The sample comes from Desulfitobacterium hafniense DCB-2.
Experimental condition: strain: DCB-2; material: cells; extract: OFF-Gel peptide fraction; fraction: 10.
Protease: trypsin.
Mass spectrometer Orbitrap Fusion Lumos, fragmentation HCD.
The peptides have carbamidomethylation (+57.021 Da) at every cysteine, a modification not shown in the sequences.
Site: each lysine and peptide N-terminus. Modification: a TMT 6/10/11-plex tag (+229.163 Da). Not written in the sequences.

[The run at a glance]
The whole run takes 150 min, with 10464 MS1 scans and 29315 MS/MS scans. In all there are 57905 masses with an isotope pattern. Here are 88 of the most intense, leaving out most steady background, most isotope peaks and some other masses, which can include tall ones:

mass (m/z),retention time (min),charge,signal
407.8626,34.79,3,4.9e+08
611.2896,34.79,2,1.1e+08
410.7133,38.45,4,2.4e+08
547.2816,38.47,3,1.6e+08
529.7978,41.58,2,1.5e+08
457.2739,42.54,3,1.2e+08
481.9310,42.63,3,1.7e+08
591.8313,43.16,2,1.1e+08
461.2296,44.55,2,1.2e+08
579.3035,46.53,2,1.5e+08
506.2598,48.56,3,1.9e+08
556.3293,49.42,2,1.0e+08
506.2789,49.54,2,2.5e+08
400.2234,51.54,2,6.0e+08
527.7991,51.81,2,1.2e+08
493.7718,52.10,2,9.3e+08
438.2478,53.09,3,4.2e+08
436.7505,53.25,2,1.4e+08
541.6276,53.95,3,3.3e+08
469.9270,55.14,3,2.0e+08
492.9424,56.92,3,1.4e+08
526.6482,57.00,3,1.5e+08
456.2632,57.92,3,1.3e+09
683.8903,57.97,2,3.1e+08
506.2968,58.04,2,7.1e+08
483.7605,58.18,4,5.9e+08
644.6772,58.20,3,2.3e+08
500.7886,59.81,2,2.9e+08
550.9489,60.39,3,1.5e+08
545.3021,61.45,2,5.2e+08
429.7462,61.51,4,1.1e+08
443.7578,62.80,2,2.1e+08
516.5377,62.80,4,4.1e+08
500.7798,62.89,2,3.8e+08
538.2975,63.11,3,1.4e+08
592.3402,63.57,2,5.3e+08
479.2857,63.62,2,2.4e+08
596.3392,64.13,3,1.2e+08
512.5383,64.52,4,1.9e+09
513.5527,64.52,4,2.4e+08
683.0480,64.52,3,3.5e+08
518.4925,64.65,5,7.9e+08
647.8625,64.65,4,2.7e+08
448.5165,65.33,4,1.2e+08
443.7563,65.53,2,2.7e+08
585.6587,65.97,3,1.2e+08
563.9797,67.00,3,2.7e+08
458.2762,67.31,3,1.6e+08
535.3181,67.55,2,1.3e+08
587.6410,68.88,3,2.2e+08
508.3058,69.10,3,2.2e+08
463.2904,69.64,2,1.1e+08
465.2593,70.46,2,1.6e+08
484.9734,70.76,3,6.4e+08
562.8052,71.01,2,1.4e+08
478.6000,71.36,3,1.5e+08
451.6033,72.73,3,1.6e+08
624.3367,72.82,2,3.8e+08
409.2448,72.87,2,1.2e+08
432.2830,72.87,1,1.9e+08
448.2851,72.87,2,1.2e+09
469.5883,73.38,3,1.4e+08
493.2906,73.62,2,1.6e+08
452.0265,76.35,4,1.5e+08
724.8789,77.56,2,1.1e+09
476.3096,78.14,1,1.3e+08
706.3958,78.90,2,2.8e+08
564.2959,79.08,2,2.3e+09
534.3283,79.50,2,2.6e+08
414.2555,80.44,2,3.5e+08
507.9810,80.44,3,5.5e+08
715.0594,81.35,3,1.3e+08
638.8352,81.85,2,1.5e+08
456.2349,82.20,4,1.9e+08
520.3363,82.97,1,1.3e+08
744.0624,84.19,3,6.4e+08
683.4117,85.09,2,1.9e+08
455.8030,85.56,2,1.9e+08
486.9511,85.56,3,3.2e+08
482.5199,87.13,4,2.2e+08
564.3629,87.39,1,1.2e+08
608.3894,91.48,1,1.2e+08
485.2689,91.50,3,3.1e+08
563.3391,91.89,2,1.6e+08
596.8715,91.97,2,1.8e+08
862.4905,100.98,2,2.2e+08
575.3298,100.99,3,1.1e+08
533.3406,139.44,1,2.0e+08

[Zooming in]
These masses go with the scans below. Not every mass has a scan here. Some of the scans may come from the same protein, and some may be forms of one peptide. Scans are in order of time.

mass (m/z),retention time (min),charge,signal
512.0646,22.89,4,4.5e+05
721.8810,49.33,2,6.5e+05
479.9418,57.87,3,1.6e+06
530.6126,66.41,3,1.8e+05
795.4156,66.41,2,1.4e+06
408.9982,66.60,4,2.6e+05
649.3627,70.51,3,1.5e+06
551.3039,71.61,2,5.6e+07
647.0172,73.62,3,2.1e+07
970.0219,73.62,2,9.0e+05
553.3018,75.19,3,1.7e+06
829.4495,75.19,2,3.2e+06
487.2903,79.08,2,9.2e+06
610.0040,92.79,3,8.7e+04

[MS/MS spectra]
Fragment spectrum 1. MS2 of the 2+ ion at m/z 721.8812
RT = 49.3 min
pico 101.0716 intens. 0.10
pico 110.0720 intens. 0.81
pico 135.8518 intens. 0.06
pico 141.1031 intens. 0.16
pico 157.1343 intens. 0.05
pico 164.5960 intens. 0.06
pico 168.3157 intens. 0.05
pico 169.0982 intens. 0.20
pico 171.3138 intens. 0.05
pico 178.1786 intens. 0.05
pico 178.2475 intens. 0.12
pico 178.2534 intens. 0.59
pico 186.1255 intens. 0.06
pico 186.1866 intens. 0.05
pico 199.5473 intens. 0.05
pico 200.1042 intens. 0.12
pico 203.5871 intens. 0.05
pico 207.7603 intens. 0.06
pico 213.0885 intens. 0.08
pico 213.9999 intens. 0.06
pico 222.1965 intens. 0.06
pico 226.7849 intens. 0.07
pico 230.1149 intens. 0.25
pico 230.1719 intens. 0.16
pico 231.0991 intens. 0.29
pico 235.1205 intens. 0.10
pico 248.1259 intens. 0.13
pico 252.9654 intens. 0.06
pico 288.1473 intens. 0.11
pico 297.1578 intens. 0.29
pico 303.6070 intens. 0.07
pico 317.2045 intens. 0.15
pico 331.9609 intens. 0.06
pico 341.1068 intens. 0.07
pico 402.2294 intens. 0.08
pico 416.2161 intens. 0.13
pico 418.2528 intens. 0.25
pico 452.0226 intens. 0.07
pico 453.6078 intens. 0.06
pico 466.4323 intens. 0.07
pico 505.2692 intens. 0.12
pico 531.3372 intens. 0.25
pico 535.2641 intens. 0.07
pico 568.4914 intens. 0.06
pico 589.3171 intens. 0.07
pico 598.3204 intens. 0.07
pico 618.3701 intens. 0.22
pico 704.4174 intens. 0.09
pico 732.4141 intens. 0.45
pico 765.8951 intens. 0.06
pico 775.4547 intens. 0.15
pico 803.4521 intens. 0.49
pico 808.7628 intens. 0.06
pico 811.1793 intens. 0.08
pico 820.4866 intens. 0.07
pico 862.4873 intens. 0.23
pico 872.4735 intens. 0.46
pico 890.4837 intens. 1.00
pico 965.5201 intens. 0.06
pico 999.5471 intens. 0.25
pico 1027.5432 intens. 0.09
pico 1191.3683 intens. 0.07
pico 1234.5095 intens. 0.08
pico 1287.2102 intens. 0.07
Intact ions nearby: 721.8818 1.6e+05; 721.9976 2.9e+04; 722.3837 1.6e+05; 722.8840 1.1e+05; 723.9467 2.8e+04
Fragment matches: 248.1259 y2, 416.2161 y4, 317.2045 b1, 418.2528 b2, 531.3372 b3, 618.3701 b4, 732.4141 b5, 803.4521 b6, 890.4837 b7, 1027.5432 b8, 598.3204 b10^2, 230.1149 y2-18, 231.0991 y2-17, 535.2641 y5-18, 872.4735 b7-18, 505.2692 b8-18^2, 589.3171 b10-18^2, 704.4174 a5, 775.4547 a6, 862.4873 a7, 999.5471 a8, 141.1031 int. PA-28, 169.0982 int. PA, 200.1042 int. AQ, 235.1205 int. HP, 297.1578 int. PAQ, 101.0716 imm(Q), 110.0720 imm(H), 230.1719 cleaved tag
Proposed peptide: STISNASHPAQT
Match confidence: confident
Other candidates: none found
Protein: Aminotransferase class I and II (Dhaf_2948, B8FYP8)

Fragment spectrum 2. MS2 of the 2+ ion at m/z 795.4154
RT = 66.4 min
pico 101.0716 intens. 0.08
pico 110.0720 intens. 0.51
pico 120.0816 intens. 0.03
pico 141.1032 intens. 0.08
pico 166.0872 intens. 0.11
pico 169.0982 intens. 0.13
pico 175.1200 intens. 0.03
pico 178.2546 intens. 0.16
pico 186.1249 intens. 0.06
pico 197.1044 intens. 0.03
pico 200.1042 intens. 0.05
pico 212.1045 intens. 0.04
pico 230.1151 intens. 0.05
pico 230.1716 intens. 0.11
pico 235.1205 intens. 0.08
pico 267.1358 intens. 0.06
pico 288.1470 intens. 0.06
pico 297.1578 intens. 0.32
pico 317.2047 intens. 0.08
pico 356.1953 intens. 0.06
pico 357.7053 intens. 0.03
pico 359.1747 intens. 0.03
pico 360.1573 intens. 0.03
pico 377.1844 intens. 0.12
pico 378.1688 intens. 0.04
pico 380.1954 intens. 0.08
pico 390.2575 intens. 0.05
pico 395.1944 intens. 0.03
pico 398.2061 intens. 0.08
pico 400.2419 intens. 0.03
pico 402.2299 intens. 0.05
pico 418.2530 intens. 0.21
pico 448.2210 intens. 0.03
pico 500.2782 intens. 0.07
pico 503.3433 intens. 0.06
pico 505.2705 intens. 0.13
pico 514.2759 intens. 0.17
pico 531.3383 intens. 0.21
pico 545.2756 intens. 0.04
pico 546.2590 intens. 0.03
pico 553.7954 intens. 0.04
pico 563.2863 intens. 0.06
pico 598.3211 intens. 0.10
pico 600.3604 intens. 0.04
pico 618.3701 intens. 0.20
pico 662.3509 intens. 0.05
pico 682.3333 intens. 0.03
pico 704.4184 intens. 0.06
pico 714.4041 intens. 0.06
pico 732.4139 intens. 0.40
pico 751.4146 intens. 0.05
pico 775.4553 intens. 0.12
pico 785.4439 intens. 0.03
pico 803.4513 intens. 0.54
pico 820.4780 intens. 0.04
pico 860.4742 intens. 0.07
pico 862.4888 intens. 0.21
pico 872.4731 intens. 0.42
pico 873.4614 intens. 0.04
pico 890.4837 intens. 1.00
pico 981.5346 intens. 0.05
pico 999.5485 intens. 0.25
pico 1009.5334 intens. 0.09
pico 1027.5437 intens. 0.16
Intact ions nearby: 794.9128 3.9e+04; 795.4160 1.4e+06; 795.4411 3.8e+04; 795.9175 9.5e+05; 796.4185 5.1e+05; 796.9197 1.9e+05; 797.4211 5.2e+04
Compared with scan 1, this peptide measures about 147.07 Da heavier. Recurring here: that scan's b2, b3, b4, b5, b6, b7, b8 and b10^2. Moved by the same mass: scan 1's y2 to 395.1944 (y3 here), y4 to 563.2863 (y5 here).
Fragment matches: 166.0872 y1, 267.1358 y2, 395.1944 y3, 563.2863 y5, 317.2047 b1, 418.2530 b2, 531.3383 b3, 618.3701 b4, 732.4139 b5, 803.4513 b6, 890.4837 b7, 1027.5437 b8, 514.2759 b8^2, 598.3211 b10^2, 662.3509 b11^2, 377.1844 y3-18, 378.1688 y3-17, 448.2210 y4-18, 545.2756 y5-18, 546.2590 y5-17, 682.3333 y6-18, 400.2419 b2-18, 600.3604 b4-18, 714.4041 b5-18, 785.4439 b6-18, 872.4731 b7-18, 873.4614 b7-17, 1009.5334 b8-18, 505.2705 b8-18^2, 553.7954 b9-18^2, 390.2575 a2, 503.3433 a3, 704.4184 a5, 775.4553 a6, 862.4888 a7, 999.5485 a8, 141.1032 int. PA-28, 169.0982 int. PA, 200.1042 int. AQ, 212.1045 int. QT-18, 230.1151 int. QT, 235.1205 int. HP, 297.1578 int. PAQ, 398.2061 int. PAQT, 101.0716 imm(Q), 110.0720 imm(H), 120.0816 imm(F), 230.1716 cleaved tag
Proposed peptide: STISNASHPAQTF
Match confidence: confident
Other candidates: none found
Protein: Aminotransferase class I and II (Dhaf_2948, B8FYP8)

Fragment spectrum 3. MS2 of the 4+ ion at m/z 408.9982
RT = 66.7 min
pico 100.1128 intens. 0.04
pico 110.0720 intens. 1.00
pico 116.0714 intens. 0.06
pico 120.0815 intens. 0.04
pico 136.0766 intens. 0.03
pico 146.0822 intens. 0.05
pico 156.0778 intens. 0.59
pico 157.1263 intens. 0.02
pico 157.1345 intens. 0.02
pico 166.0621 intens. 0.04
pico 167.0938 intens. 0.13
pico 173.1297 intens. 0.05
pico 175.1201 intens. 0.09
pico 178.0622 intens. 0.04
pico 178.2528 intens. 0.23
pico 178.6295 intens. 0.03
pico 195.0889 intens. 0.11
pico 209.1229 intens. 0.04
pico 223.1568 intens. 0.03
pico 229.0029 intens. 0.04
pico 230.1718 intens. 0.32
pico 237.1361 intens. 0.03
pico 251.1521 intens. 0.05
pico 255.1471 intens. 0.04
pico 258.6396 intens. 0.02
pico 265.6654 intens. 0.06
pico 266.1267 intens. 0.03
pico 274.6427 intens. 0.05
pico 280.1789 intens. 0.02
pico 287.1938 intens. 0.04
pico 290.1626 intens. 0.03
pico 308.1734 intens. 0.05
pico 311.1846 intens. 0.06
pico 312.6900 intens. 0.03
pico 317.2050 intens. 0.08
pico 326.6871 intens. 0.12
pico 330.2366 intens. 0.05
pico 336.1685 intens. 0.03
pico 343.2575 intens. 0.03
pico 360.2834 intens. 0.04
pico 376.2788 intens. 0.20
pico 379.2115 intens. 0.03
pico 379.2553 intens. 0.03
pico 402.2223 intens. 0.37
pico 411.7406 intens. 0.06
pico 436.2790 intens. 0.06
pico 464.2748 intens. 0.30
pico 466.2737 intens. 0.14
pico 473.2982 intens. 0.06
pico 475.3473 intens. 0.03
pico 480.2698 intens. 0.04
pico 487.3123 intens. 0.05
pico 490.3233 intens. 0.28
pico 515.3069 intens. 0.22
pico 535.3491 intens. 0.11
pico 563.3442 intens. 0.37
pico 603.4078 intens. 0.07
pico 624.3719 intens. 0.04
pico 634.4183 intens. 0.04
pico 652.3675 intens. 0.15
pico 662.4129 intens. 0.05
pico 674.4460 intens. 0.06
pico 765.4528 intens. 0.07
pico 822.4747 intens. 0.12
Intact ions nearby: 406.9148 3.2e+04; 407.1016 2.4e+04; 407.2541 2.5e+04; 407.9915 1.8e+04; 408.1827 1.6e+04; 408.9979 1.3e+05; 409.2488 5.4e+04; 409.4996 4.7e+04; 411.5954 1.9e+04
Fragment matches: 376.2788 y1, 490.3233 y2, 603.4078 y3, 674.4460 y4, 287.1938 b1, 402.2223 b2, 515.3069 b3, 652.3675 b4, 326.6871 b4^2, 765.4528 b5, 822.4747 b6, 411.7406 b6^2, 480.2698 b7^2, 473.2982 y2-17, 487.3123 a3, 624.3719 a4, 167.0938 int. GH-28, 195.0889 int. GH, 223.1568 int. IH-28, 251.1521 int. IH, 266.1267 int. GHA, 308.1734 int. HLG, 379.2115 int. LGHA, 110.0720 imm(H), 230.1718 cleaved tag
Proposed peptide: GDIHLGHALNK
Match confidence: confident
Other candidates: none found
Protein: Isoleucine--tRNA ligase (ileS, B8FT35)

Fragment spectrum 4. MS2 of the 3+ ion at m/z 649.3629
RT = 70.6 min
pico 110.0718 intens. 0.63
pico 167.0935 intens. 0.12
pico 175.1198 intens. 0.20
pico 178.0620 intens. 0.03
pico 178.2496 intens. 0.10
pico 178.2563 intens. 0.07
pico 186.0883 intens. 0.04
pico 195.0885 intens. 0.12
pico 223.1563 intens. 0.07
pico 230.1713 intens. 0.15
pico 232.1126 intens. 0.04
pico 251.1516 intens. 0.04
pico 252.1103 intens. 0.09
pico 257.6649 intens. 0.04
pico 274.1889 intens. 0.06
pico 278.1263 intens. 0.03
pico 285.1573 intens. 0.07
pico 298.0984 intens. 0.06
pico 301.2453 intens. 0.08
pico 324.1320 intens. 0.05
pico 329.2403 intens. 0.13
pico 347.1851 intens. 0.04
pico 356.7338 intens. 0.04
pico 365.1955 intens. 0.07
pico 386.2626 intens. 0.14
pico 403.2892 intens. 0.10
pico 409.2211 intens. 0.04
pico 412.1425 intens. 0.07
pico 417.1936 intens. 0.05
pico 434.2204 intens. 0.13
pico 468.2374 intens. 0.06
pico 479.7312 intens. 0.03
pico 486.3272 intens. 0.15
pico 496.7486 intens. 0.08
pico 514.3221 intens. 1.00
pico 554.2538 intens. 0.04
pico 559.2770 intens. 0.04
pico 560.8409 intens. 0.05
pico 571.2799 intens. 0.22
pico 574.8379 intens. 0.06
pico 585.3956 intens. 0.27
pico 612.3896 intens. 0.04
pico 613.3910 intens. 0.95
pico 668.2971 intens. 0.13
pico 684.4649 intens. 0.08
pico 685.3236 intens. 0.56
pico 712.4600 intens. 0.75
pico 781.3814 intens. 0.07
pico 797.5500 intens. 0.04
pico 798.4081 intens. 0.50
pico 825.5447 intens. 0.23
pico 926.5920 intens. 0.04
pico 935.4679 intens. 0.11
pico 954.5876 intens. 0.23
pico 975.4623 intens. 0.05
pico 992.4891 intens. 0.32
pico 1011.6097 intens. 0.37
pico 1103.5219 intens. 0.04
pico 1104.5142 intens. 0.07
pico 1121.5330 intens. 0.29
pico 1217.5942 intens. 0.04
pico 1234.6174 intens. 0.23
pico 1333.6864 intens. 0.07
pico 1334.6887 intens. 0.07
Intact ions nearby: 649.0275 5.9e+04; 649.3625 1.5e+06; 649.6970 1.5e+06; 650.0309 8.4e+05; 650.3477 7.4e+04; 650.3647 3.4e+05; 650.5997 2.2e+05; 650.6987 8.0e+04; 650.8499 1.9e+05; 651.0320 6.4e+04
Fragment matches: 175.1198 y1, 274.1889 y2, 434.2204 y3, 571.2799 y4, 685.3236 y5, 798.4081 y6, 935.4679 y7, 468.2374 y7^2, 992.4891 y8, 496.7486 y8^2, 1121.5330 y9, 1234.6174 y10, 1333.6864 y11, 329.2403 b1, 386.2626 b2, 514.3221 b3, 613.3910 b4, 712.4600 b5, 825.5447 b6, 954.5876 b7, 1011.6097 b8, 574.8379 b9^2, 417.1936 y3-17, 554.2538 y4-17, 668.2971 y5-17, 781.3814 y6-17, 975.4623 y8-17, 1103.5219 y9-18, 1104.5142 y9-17, 1217.5942 y10-17, 301.2453 a1, 486.3272 a3, 585.3956 a4, 684.4649 a5, 797.5500 a6, 926.5920 a7, 167.0935 int. GH-28, 186.0883 int. GQ, 195.0885 int. GH, 223.1563 int. HL-28, 251.1516 int. HL, 252.1103 int. NH, 285.1573 int. GQV, 298.0984 int. HC, 324.1320 int. EGH, 365.1955 int. HLN, 412.1425 int. NHC, 110.0718 imm(H), 230.1713 cleaved tag, 1334.6887 y11 13C
Proposed peptide: VGQVVLEGHLNHCVR
Match confidence: confident
Other candidates: none found
Protein: Metal-sensitive transcriptional repressor (Dhaf_0101, B8FY65)

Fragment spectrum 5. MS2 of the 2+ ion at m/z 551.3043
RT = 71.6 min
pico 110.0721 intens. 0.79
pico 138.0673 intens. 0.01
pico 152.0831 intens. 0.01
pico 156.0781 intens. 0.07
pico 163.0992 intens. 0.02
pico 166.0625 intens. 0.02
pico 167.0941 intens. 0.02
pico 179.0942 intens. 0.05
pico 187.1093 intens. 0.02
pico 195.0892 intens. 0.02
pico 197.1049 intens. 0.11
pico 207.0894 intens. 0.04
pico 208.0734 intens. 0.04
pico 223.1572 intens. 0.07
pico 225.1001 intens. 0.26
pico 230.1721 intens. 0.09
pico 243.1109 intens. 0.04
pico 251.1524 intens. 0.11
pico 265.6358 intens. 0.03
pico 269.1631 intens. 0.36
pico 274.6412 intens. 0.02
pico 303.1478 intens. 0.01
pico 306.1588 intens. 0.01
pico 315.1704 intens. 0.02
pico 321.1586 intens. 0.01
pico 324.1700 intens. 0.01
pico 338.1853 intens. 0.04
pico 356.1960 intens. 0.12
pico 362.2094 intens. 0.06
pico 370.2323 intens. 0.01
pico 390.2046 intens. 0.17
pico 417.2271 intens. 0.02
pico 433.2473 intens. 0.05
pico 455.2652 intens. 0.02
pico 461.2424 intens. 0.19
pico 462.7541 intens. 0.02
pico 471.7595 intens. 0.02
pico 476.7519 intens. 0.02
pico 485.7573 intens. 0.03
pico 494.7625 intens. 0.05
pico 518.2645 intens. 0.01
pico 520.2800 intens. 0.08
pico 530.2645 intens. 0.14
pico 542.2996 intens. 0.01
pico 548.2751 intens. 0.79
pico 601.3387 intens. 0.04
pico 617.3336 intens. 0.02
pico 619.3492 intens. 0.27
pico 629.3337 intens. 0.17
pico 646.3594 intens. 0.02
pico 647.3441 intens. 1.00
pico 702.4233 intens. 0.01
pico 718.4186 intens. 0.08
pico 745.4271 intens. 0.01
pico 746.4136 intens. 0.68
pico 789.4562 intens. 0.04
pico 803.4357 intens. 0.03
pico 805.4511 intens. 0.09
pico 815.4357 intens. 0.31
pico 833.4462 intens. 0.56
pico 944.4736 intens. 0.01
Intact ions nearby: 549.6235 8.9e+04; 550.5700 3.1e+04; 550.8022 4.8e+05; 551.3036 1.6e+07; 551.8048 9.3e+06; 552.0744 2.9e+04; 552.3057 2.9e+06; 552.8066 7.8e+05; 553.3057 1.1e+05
Fragment matches: 269.1631 y2, 356.1960 y3, 455.2652 y4, 390.2046 b1, 461.2424 b2, 548.2751 b3, 647.3441 b4, 746.4136 b5, 833.4462 b6, 485.7573 b7^2, 251.1524 y2-18, 338.1853 y3-18, 530.2645 b3-18, 629.3337 b4-18, 815.4357 b6-18, 476.7519 b7-18^2, 362.2094 a1, 433.2473 a2, 520.2800 a3, 619.3492 a4, 718.4186 a5, 805.4511 a6, 542.2996 p-18^2, 187.1093 int. SV, 197.1049 int. SH-28, 207.0894 int. SH-18, 225.1001 int. SH, 306.1588 int. VSH-18, 324.1700 int. VSH, 110.0721 imm(H), 230.1721 cleaved tag
Proposed peptide: CASVVSHL
Match confidence: confident
Other candidates: none found
Protein: Isoleucine--tRNA ligase (ileS, B8FT35)

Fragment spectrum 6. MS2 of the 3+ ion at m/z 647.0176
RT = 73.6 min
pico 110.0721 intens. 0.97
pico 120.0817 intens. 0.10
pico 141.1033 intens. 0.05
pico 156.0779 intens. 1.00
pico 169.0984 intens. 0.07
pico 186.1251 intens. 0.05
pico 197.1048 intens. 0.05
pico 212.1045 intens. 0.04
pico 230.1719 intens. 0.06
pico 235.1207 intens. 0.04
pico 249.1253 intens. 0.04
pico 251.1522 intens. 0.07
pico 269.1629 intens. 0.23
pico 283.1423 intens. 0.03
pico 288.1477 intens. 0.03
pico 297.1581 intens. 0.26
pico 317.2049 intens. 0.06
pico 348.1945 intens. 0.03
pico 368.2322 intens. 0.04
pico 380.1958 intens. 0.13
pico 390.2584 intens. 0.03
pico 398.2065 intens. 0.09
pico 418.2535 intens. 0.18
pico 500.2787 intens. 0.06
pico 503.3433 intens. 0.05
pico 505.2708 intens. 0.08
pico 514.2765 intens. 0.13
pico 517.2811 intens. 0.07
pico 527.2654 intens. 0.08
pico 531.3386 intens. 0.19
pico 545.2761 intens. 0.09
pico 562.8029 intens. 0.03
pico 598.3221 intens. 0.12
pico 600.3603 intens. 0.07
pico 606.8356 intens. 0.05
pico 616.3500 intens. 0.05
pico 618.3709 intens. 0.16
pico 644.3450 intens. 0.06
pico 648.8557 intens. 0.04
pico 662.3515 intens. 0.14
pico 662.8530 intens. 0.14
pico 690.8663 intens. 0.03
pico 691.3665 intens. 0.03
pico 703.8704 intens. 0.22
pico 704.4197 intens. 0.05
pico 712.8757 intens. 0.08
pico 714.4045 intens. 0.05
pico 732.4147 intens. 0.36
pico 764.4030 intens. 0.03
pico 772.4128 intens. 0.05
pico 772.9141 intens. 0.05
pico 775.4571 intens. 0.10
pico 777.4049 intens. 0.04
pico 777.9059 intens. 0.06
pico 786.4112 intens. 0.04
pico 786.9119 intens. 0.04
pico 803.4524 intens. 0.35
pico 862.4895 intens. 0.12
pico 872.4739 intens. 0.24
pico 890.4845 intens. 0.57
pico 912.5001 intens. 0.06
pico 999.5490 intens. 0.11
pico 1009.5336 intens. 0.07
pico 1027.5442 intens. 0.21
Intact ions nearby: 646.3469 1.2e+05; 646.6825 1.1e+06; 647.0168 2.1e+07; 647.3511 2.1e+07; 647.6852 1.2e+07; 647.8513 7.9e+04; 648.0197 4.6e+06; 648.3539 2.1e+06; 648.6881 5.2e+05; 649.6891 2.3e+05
Compared with scan 2, this peptide measures about 349.21 Da heavier. Recurring here: that scan's b4, b5, b6, b7, b8, b8^2, b10^2 and b11^2. Moved by the same mass: scan 2's y2 to 616.3500 (y5 here), y5 to 912.5001 (y8 here).
Fragment matches: 156.0779 y1, 269.1629 y2, 368.2322 y3, 616.3500 y5, 912.5001 y8, 317.2049 b1, 418.2535 b2, 531.3386 b3, 618.3709 b4, 732.4147 b5, 803.4524 b6, 890.4845 b7, 1027.5442 b8, 514.2765 b8^2, 562.8029 b9^2, 598.3221 b10^2, 662.3515 b11^2, 712.8757 b12^2, 786.4112 b13^2, 251.1522 y2-18, 600.3603 b4-18, 714.4045 b5-18, 872.4739 b7-18, 1009.5336 b8-18, 505.2708 b8-18^2, 703.8704 b12-18^2, 777.4049 b13-18^2, 390.2584 a2, 503.3433 a3, 704.4197 a5, 775.4571 a6, 862.4895 a7, 999.5490 a8, 141.1033 int. PA-28, 169.0984 int. PA, 235.1207 int. HP, 249.1253 int. TF, 297.1581 int. PAQ, 348.1945 int. TFV, 398.2065 int. PAQT, 545.2761 int. PAQTF, 644.3450 int. PAQTFV, 110.0721 imm(H), 120.0817 imm(F), 230.1719 cleaved tag, 662.8530 b11^2 13C, 777.9059 b13-18^2 13C, 786.9119 b13^2 13C
Proposed peptide: STISNASHPAQTFVLH
Match confidence: confident
Other candidates: none found
Protein: Aminotransferase class I and II (Dhaf_2948, B8FYP8)

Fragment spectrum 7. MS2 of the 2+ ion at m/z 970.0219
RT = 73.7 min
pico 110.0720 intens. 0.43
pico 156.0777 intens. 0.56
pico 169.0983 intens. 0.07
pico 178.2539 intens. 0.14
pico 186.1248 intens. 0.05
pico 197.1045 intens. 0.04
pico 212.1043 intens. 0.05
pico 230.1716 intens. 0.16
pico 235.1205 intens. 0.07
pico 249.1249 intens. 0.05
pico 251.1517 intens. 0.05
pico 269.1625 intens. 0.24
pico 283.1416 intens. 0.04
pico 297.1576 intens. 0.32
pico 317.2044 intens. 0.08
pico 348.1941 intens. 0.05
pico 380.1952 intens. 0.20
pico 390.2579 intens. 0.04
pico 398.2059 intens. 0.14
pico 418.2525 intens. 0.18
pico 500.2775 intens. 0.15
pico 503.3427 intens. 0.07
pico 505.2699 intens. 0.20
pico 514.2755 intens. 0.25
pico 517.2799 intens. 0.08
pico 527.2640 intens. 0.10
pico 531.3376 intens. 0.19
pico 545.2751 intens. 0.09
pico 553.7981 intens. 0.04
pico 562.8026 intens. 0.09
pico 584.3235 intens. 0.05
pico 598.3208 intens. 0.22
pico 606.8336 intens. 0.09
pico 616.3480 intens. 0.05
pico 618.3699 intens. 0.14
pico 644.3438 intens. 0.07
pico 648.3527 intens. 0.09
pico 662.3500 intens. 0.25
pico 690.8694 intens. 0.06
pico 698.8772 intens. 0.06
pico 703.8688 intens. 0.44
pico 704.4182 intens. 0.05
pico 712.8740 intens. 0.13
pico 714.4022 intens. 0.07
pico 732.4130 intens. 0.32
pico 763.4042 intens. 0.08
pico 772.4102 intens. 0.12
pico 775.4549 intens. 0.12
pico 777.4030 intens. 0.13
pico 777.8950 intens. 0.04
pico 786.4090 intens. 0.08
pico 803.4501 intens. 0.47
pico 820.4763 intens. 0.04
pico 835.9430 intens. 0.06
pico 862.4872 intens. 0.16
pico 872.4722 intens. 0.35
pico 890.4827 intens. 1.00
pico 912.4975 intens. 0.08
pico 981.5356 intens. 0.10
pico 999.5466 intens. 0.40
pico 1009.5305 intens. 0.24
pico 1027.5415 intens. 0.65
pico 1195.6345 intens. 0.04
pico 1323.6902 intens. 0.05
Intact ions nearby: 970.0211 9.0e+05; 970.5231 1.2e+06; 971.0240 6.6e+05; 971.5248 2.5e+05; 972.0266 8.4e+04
The same neutral mass as scan 6, in a different charge state and at about the same time. Recurring here: that scan's b10^2, b11^2, b12^2, b13^2, y1, y2, y5 and y8.
Fragment matches: 156.0777 y1, 269.1625 y2, 616.3480 y5, 912.4975 y8, 317.2044 b1, 418.2525 b2, 531.3376 b3, 618.3699 b4, 732.4130 b5, 803.4501 b6, 890.4827 b7, 1027.5415 b8, 514.2755 b8^2, 562.8026 b9^2, 1195.6345 b10, 598.3208 b10^2, 1323.6902 b11, 662.3500 b11^2, 712.8740 b12^2, 786.4090 b13^2, 835.9430 b14^2, 251.1517 y2-18, 714.4022 b5-18, 872.4722 b7-18, 1009.5305 b8-18, 505.2699 b8-18^2, 553.7981 b9-18^2, 703.8688 b12-18^2, 777.4030 b13-18^2, 777.8950 b13-17^2, 390.2579 a2, 503.3427 a3, 704.4182 a5, 775.4549 a6, 862.4872 a7, 999.5466 a8, 169.0983 int. PA, 235.1205 int. HP, 249.1249 int. TF, 297.1576 int. PAQ, 348.1941 int. TFV, 398.2059 int. PAQT, 545.2751 int. PAQTF, 644.3438 int. PAQTFV, 110.0720 imm(H), 230.1716 cleaved tag
Proposed peptide: STISNASHPAQTFVLH
Match confidence: confident
Other candidates: none found
Protein: Aminotransferase class I and II (Dhaf_2948, B8FYP8)

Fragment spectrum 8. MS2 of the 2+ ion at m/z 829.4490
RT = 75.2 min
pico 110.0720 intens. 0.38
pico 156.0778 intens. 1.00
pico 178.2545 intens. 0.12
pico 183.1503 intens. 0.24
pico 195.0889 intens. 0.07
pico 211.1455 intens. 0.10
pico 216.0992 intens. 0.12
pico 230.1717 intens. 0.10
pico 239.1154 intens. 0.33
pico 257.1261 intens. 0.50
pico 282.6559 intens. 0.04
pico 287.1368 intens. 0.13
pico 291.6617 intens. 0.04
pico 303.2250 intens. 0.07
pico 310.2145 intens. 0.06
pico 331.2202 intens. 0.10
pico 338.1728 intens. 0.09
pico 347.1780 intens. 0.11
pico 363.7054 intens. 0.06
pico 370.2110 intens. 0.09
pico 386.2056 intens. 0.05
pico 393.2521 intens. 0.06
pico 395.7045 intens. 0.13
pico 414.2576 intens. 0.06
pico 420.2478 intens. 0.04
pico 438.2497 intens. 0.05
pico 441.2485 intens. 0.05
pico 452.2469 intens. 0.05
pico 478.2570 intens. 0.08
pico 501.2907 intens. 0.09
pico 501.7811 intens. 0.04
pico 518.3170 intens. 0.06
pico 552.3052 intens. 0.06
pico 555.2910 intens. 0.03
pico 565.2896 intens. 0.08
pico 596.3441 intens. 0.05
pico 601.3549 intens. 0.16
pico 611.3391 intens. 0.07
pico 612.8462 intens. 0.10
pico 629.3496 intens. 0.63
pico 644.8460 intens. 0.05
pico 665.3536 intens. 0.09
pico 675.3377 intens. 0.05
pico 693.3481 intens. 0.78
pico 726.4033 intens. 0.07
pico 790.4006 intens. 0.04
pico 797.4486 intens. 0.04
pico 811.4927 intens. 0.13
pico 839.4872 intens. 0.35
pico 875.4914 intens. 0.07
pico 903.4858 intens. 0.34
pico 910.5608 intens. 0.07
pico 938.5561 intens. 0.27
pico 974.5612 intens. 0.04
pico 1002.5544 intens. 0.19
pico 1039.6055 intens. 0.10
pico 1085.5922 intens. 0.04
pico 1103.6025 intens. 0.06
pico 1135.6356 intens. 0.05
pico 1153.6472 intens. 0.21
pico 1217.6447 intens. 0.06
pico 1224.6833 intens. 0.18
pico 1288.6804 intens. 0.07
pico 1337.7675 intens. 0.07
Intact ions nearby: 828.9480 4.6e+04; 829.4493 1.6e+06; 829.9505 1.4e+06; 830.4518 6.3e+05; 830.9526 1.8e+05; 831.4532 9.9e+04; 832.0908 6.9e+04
Fragment matches: 156.0778 y1, 257.1261 y2, 370.2110 y3, 441.2485 y4, 555.2910 y5, 331.2202 b1, 478.2570 b2, 565.2896 b3, 693.3481 b4, 790.4006 b5, 903.4858 b6, 1002.5544 b7, 1103.6025 b8, 1217.6447 b9, 1288.6804 b10, 239.1154 y2-18, 414.2576 b2-64, 501.2907 b3-64, 629.3496 b4-64, 675.3377 b4-18, 726.4033 b5-64, 839.4872 b6-64, 938.5561 b7-64, 1039.6055 b8-64, 1085.5922 b8-18, 1153.6472 b9-64, 1224.6833 b10-64, 1337.7675 b11-64, 303.2250 a1, 665.3536 a4, 875.4914 a6, 974.5612 a7, 797.4486 p-64^2, 183.1503 int. PI-28, 211.1455 int. PI, 216.0992 int. SQ, 287.1368 int. TNA, 310.2145 int. PIV, 386.2056 int. VTNA, 596.3441 int. PIVTNA, 110.0720 imm(H), 230.1717 cleaved tag
Proposed peptide: TM(ox)SQPIVTNALTH
Match confidence: confident
Other candidates: none found
Protein: Aminotransferase class I and II (Dhaf_2948, B8FYP8)

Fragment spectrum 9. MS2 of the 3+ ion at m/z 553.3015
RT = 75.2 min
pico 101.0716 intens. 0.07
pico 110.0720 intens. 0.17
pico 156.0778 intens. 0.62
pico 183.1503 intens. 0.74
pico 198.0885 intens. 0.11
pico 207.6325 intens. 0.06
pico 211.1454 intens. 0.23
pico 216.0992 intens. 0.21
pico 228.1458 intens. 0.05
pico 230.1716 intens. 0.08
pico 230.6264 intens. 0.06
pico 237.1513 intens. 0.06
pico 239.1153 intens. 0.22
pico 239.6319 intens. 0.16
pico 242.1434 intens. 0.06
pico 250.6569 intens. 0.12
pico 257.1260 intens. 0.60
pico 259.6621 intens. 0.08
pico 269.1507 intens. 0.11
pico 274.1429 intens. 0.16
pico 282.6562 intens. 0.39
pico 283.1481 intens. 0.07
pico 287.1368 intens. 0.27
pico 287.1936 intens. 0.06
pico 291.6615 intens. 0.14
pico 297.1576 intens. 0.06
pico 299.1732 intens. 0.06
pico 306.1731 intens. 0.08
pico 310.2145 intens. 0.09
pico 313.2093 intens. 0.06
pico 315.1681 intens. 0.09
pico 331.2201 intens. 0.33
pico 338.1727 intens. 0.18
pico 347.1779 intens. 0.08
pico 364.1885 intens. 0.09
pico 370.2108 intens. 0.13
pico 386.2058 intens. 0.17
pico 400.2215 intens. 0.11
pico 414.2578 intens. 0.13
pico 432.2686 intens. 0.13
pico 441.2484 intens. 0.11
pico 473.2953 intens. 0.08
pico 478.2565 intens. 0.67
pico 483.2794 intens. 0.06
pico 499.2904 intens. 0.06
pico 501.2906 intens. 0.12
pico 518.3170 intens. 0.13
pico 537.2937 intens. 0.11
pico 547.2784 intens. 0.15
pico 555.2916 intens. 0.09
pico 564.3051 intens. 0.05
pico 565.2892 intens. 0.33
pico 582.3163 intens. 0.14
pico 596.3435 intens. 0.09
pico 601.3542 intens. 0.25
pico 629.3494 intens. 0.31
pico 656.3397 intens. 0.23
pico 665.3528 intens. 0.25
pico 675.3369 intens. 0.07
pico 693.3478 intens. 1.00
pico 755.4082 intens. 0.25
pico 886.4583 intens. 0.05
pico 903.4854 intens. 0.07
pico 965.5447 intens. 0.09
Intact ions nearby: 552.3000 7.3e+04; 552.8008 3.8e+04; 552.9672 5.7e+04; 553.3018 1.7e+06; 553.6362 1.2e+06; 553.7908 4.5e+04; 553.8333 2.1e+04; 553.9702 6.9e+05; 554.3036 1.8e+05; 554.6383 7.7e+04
Same neutral mass as scan 8, at another charge and at about the same time. Shared peaks include that scan's b3, b4, b6, y1, y2, y3, y4 and y5.
Fragment matches: 156.0778 y1, 257.1260 y2, 370.2108 y3, 441.2484 y4, 555.2916 y5, 656.3397 y6, 755.4082 y7, 965.5447 y9, 483.2794 y9^2, 331.2201 b1, 478.2565 b2, 565.2892 b3, 693.3478 b4, 903.4854 b6, 239.1153 y2-18, 414.2578 b2-64, 501.2906 b3-64, 547.2784 b3-18, 629.3494 b4-64, 675.3369 b4-18, 886.4583 b6-17, 537.2937 a3, 665.3528 a4, 183.1503 int. PI-28, 198.0885 int. SQ-18, 211.1454 int. PI, 216.0992 int. SQ, 287.1368 int. TNA, 297.1576 int. VTN-18, 299.1732 int. NAL, 310.2145 int. PIV, 315.1681 int. VTN, 386.2058 int. VTNA, 400.2215 int. TNAL, 596.3435 int. PIVTNA, 101.0716 imm(Q), 110.0720 imm(H), 230.1716 cleaved tag
Proposed peptide: TM(ox)SQPIVTNALTH
Match confidence: confident
Other candidates: none found
Protein: Aminotransferase class I and II (Dhaf_2948, B8FYP8)

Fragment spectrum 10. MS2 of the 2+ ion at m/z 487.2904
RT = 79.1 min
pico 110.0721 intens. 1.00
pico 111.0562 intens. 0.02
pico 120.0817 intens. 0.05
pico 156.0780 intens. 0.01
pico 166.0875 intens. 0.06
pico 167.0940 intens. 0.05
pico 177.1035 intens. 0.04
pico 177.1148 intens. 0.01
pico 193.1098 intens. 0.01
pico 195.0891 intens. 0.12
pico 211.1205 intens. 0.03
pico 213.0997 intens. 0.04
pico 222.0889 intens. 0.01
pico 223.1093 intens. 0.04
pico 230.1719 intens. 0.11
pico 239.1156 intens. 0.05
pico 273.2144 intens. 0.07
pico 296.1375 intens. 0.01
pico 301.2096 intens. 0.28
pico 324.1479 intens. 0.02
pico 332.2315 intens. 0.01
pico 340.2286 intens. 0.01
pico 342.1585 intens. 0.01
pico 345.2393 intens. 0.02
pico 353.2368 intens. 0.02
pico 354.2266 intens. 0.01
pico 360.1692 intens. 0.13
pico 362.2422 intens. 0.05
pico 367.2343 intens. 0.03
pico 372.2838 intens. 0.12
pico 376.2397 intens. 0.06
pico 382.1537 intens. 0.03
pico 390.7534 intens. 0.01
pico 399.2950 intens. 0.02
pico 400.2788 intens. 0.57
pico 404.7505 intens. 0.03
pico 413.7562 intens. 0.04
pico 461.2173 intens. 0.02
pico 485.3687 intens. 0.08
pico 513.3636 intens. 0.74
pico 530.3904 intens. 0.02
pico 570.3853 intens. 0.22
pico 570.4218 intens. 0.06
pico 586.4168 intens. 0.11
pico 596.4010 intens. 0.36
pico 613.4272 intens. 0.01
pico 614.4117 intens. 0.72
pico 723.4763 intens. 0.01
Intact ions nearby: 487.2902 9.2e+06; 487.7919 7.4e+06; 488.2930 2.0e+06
Fragment matches: 166.0875 y1, 223.1093 y2, 360.1692 y3, 461.2173 y4, 301.2096 b1, 400.2788 b2, 513.3636 b3, 614.4117 b4, 376.2397 b5^2, 404.7505 b6^2, 342.1585 y3-18, 596.4010 b4-18, 367.2343 b5-18^2, 273.2144 a1, 372.2838 a2, 485.3687 a3, 586.4168 a4, 167.0940 int. HG-28, 195.0891 int. HG, 211.1205 int. TH-28, 239.1156 int. TH, 296.1375 int. THG, 110.0721 imm(H), 120.0817 imm(F), 230.1719 cleaved tag
Proposed peptide: AVLTHGF
Match confidence: confident
Other candidates: none found
Protein: Isoleucine--tRNA ligase (ileS, B8FT35)

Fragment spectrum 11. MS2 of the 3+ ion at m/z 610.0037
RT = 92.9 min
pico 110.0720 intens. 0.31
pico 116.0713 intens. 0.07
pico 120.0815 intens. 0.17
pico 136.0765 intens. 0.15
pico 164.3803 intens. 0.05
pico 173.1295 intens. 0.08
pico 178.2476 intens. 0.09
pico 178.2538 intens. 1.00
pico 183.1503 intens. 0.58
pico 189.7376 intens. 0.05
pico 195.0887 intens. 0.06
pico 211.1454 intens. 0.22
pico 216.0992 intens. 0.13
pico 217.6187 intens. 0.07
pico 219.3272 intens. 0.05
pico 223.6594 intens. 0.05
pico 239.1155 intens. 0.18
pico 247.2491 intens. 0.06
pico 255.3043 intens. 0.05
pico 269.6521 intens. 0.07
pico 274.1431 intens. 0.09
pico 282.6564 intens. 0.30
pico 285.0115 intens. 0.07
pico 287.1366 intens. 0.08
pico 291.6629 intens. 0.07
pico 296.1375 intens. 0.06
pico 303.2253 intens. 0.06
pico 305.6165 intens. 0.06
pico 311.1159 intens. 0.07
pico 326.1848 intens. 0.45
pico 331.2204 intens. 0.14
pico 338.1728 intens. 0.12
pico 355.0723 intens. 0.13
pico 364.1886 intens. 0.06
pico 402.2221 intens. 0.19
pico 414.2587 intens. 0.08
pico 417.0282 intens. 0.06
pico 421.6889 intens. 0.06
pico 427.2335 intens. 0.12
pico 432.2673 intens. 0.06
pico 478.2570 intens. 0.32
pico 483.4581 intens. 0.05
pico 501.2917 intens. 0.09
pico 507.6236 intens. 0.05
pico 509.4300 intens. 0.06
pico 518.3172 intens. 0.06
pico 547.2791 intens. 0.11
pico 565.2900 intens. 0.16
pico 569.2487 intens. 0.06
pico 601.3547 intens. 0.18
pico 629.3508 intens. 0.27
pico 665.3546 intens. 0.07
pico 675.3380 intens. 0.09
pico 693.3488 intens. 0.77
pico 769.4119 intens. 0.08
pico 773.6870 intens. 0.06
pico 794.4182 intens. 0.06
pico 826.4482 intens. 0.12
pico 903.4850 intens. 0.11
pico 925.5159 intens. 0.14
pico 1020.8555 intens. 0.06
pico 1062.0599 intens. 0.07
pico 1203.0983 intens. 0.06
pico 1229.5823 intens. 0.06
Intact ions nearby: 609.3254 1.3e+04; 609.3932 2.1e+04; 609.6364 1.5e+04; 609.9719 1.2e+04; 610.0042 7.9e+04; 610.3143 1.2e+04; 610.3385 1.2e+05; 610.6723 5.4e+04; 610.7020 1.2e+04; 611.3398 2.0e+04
Compared with scan 8, this peptide measures about 170.11 Da heavier. Recurring here: that scan's b1, b2, b3, b4 and b6. Shifted by that mass: scan 8's y1 to 326.1848 (y3 here), y2 to 427.2335 (y4 here).
Fragment matches: 326.1848 y3, 427.2335 y4, 826.4482 y8, 925.5159 y9, 331.2204 b1, 478.2570 b2, 565.2900 b3, 693.3488 b4, 903.4850 b6, 414.2587 b2-64, 501.2917 b3-64, 547.2791 b3-18, 629.3508 b4-64, 675.3380 b4-18, 303.2253 a1, 665.3546 a4, 287.1366 int. TNA, 296.1375 int. THG, 110.0720 imm(H)
Proposed peptide: TM(ox)SQPIVTNALTHGL
Match confidence: confident
Other candidates: none found
Protein: Aminotransferase class I and II (Dhaf_2948, B8FYP8)

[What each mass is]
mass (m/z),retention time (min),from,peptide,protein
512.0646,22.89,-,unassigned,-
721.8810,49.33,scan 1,STISNASHPAQT,Aminotransferase class I and II (B8FYP8)
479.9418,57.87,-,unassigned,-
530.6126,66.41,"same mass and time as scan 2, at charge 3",STISNASHPAQTF,Aminotransferase class I and II (B8FYP8)
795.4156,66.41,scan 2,STISNASHPAQTF,Aminotransferase class I and II (B8FYP8)
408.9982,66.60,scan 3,GDIHLGHALNK,ileS
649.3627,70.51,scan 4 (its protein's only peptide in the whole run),VGQVVLEGHLNHCVR,Metal-sensitive transcriptional repressor (B8FY65) (rests on one peptide)
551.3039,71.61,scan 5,CASVVSHL,ileS
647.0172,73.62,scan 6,STISNASHPAQTFVLH,Aminotransferase class I and II (B8FYP8)
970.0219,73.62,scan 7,STISNASHPAQTFVLH,Aminotransferase class I and II (B8FYP8)
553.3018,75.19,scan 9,TM(ox)SQPIVTNALTH,Aminotransferase class I and II (B8FYP8)
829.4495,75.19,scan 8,TM(ox)SQPIVTNALTH,Aminotransferase class I and II (B8FYP8)
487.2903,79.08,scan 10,AVLTHGF,ileS
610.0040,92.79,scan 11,TM(ox)SQPIVTNALTHGL,Aminotransferase class I and II (B8FYP8)

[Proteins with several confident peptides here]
- Scans 1, 2, 6, 7, 8, 9 and 11: 5 peptides of Aminotransferase class I and II (Dhaf_2948, B8FYP8). These scans cover residues 112-126 and 306-321 of its 429 residues.
- Scans 3, 5 and 10: 3 peptides of Isoleucine--tRNA ligase (ileS, B8FT35). These scans cover residues 61-71, 580-586 and 915-922 of its 922 residues.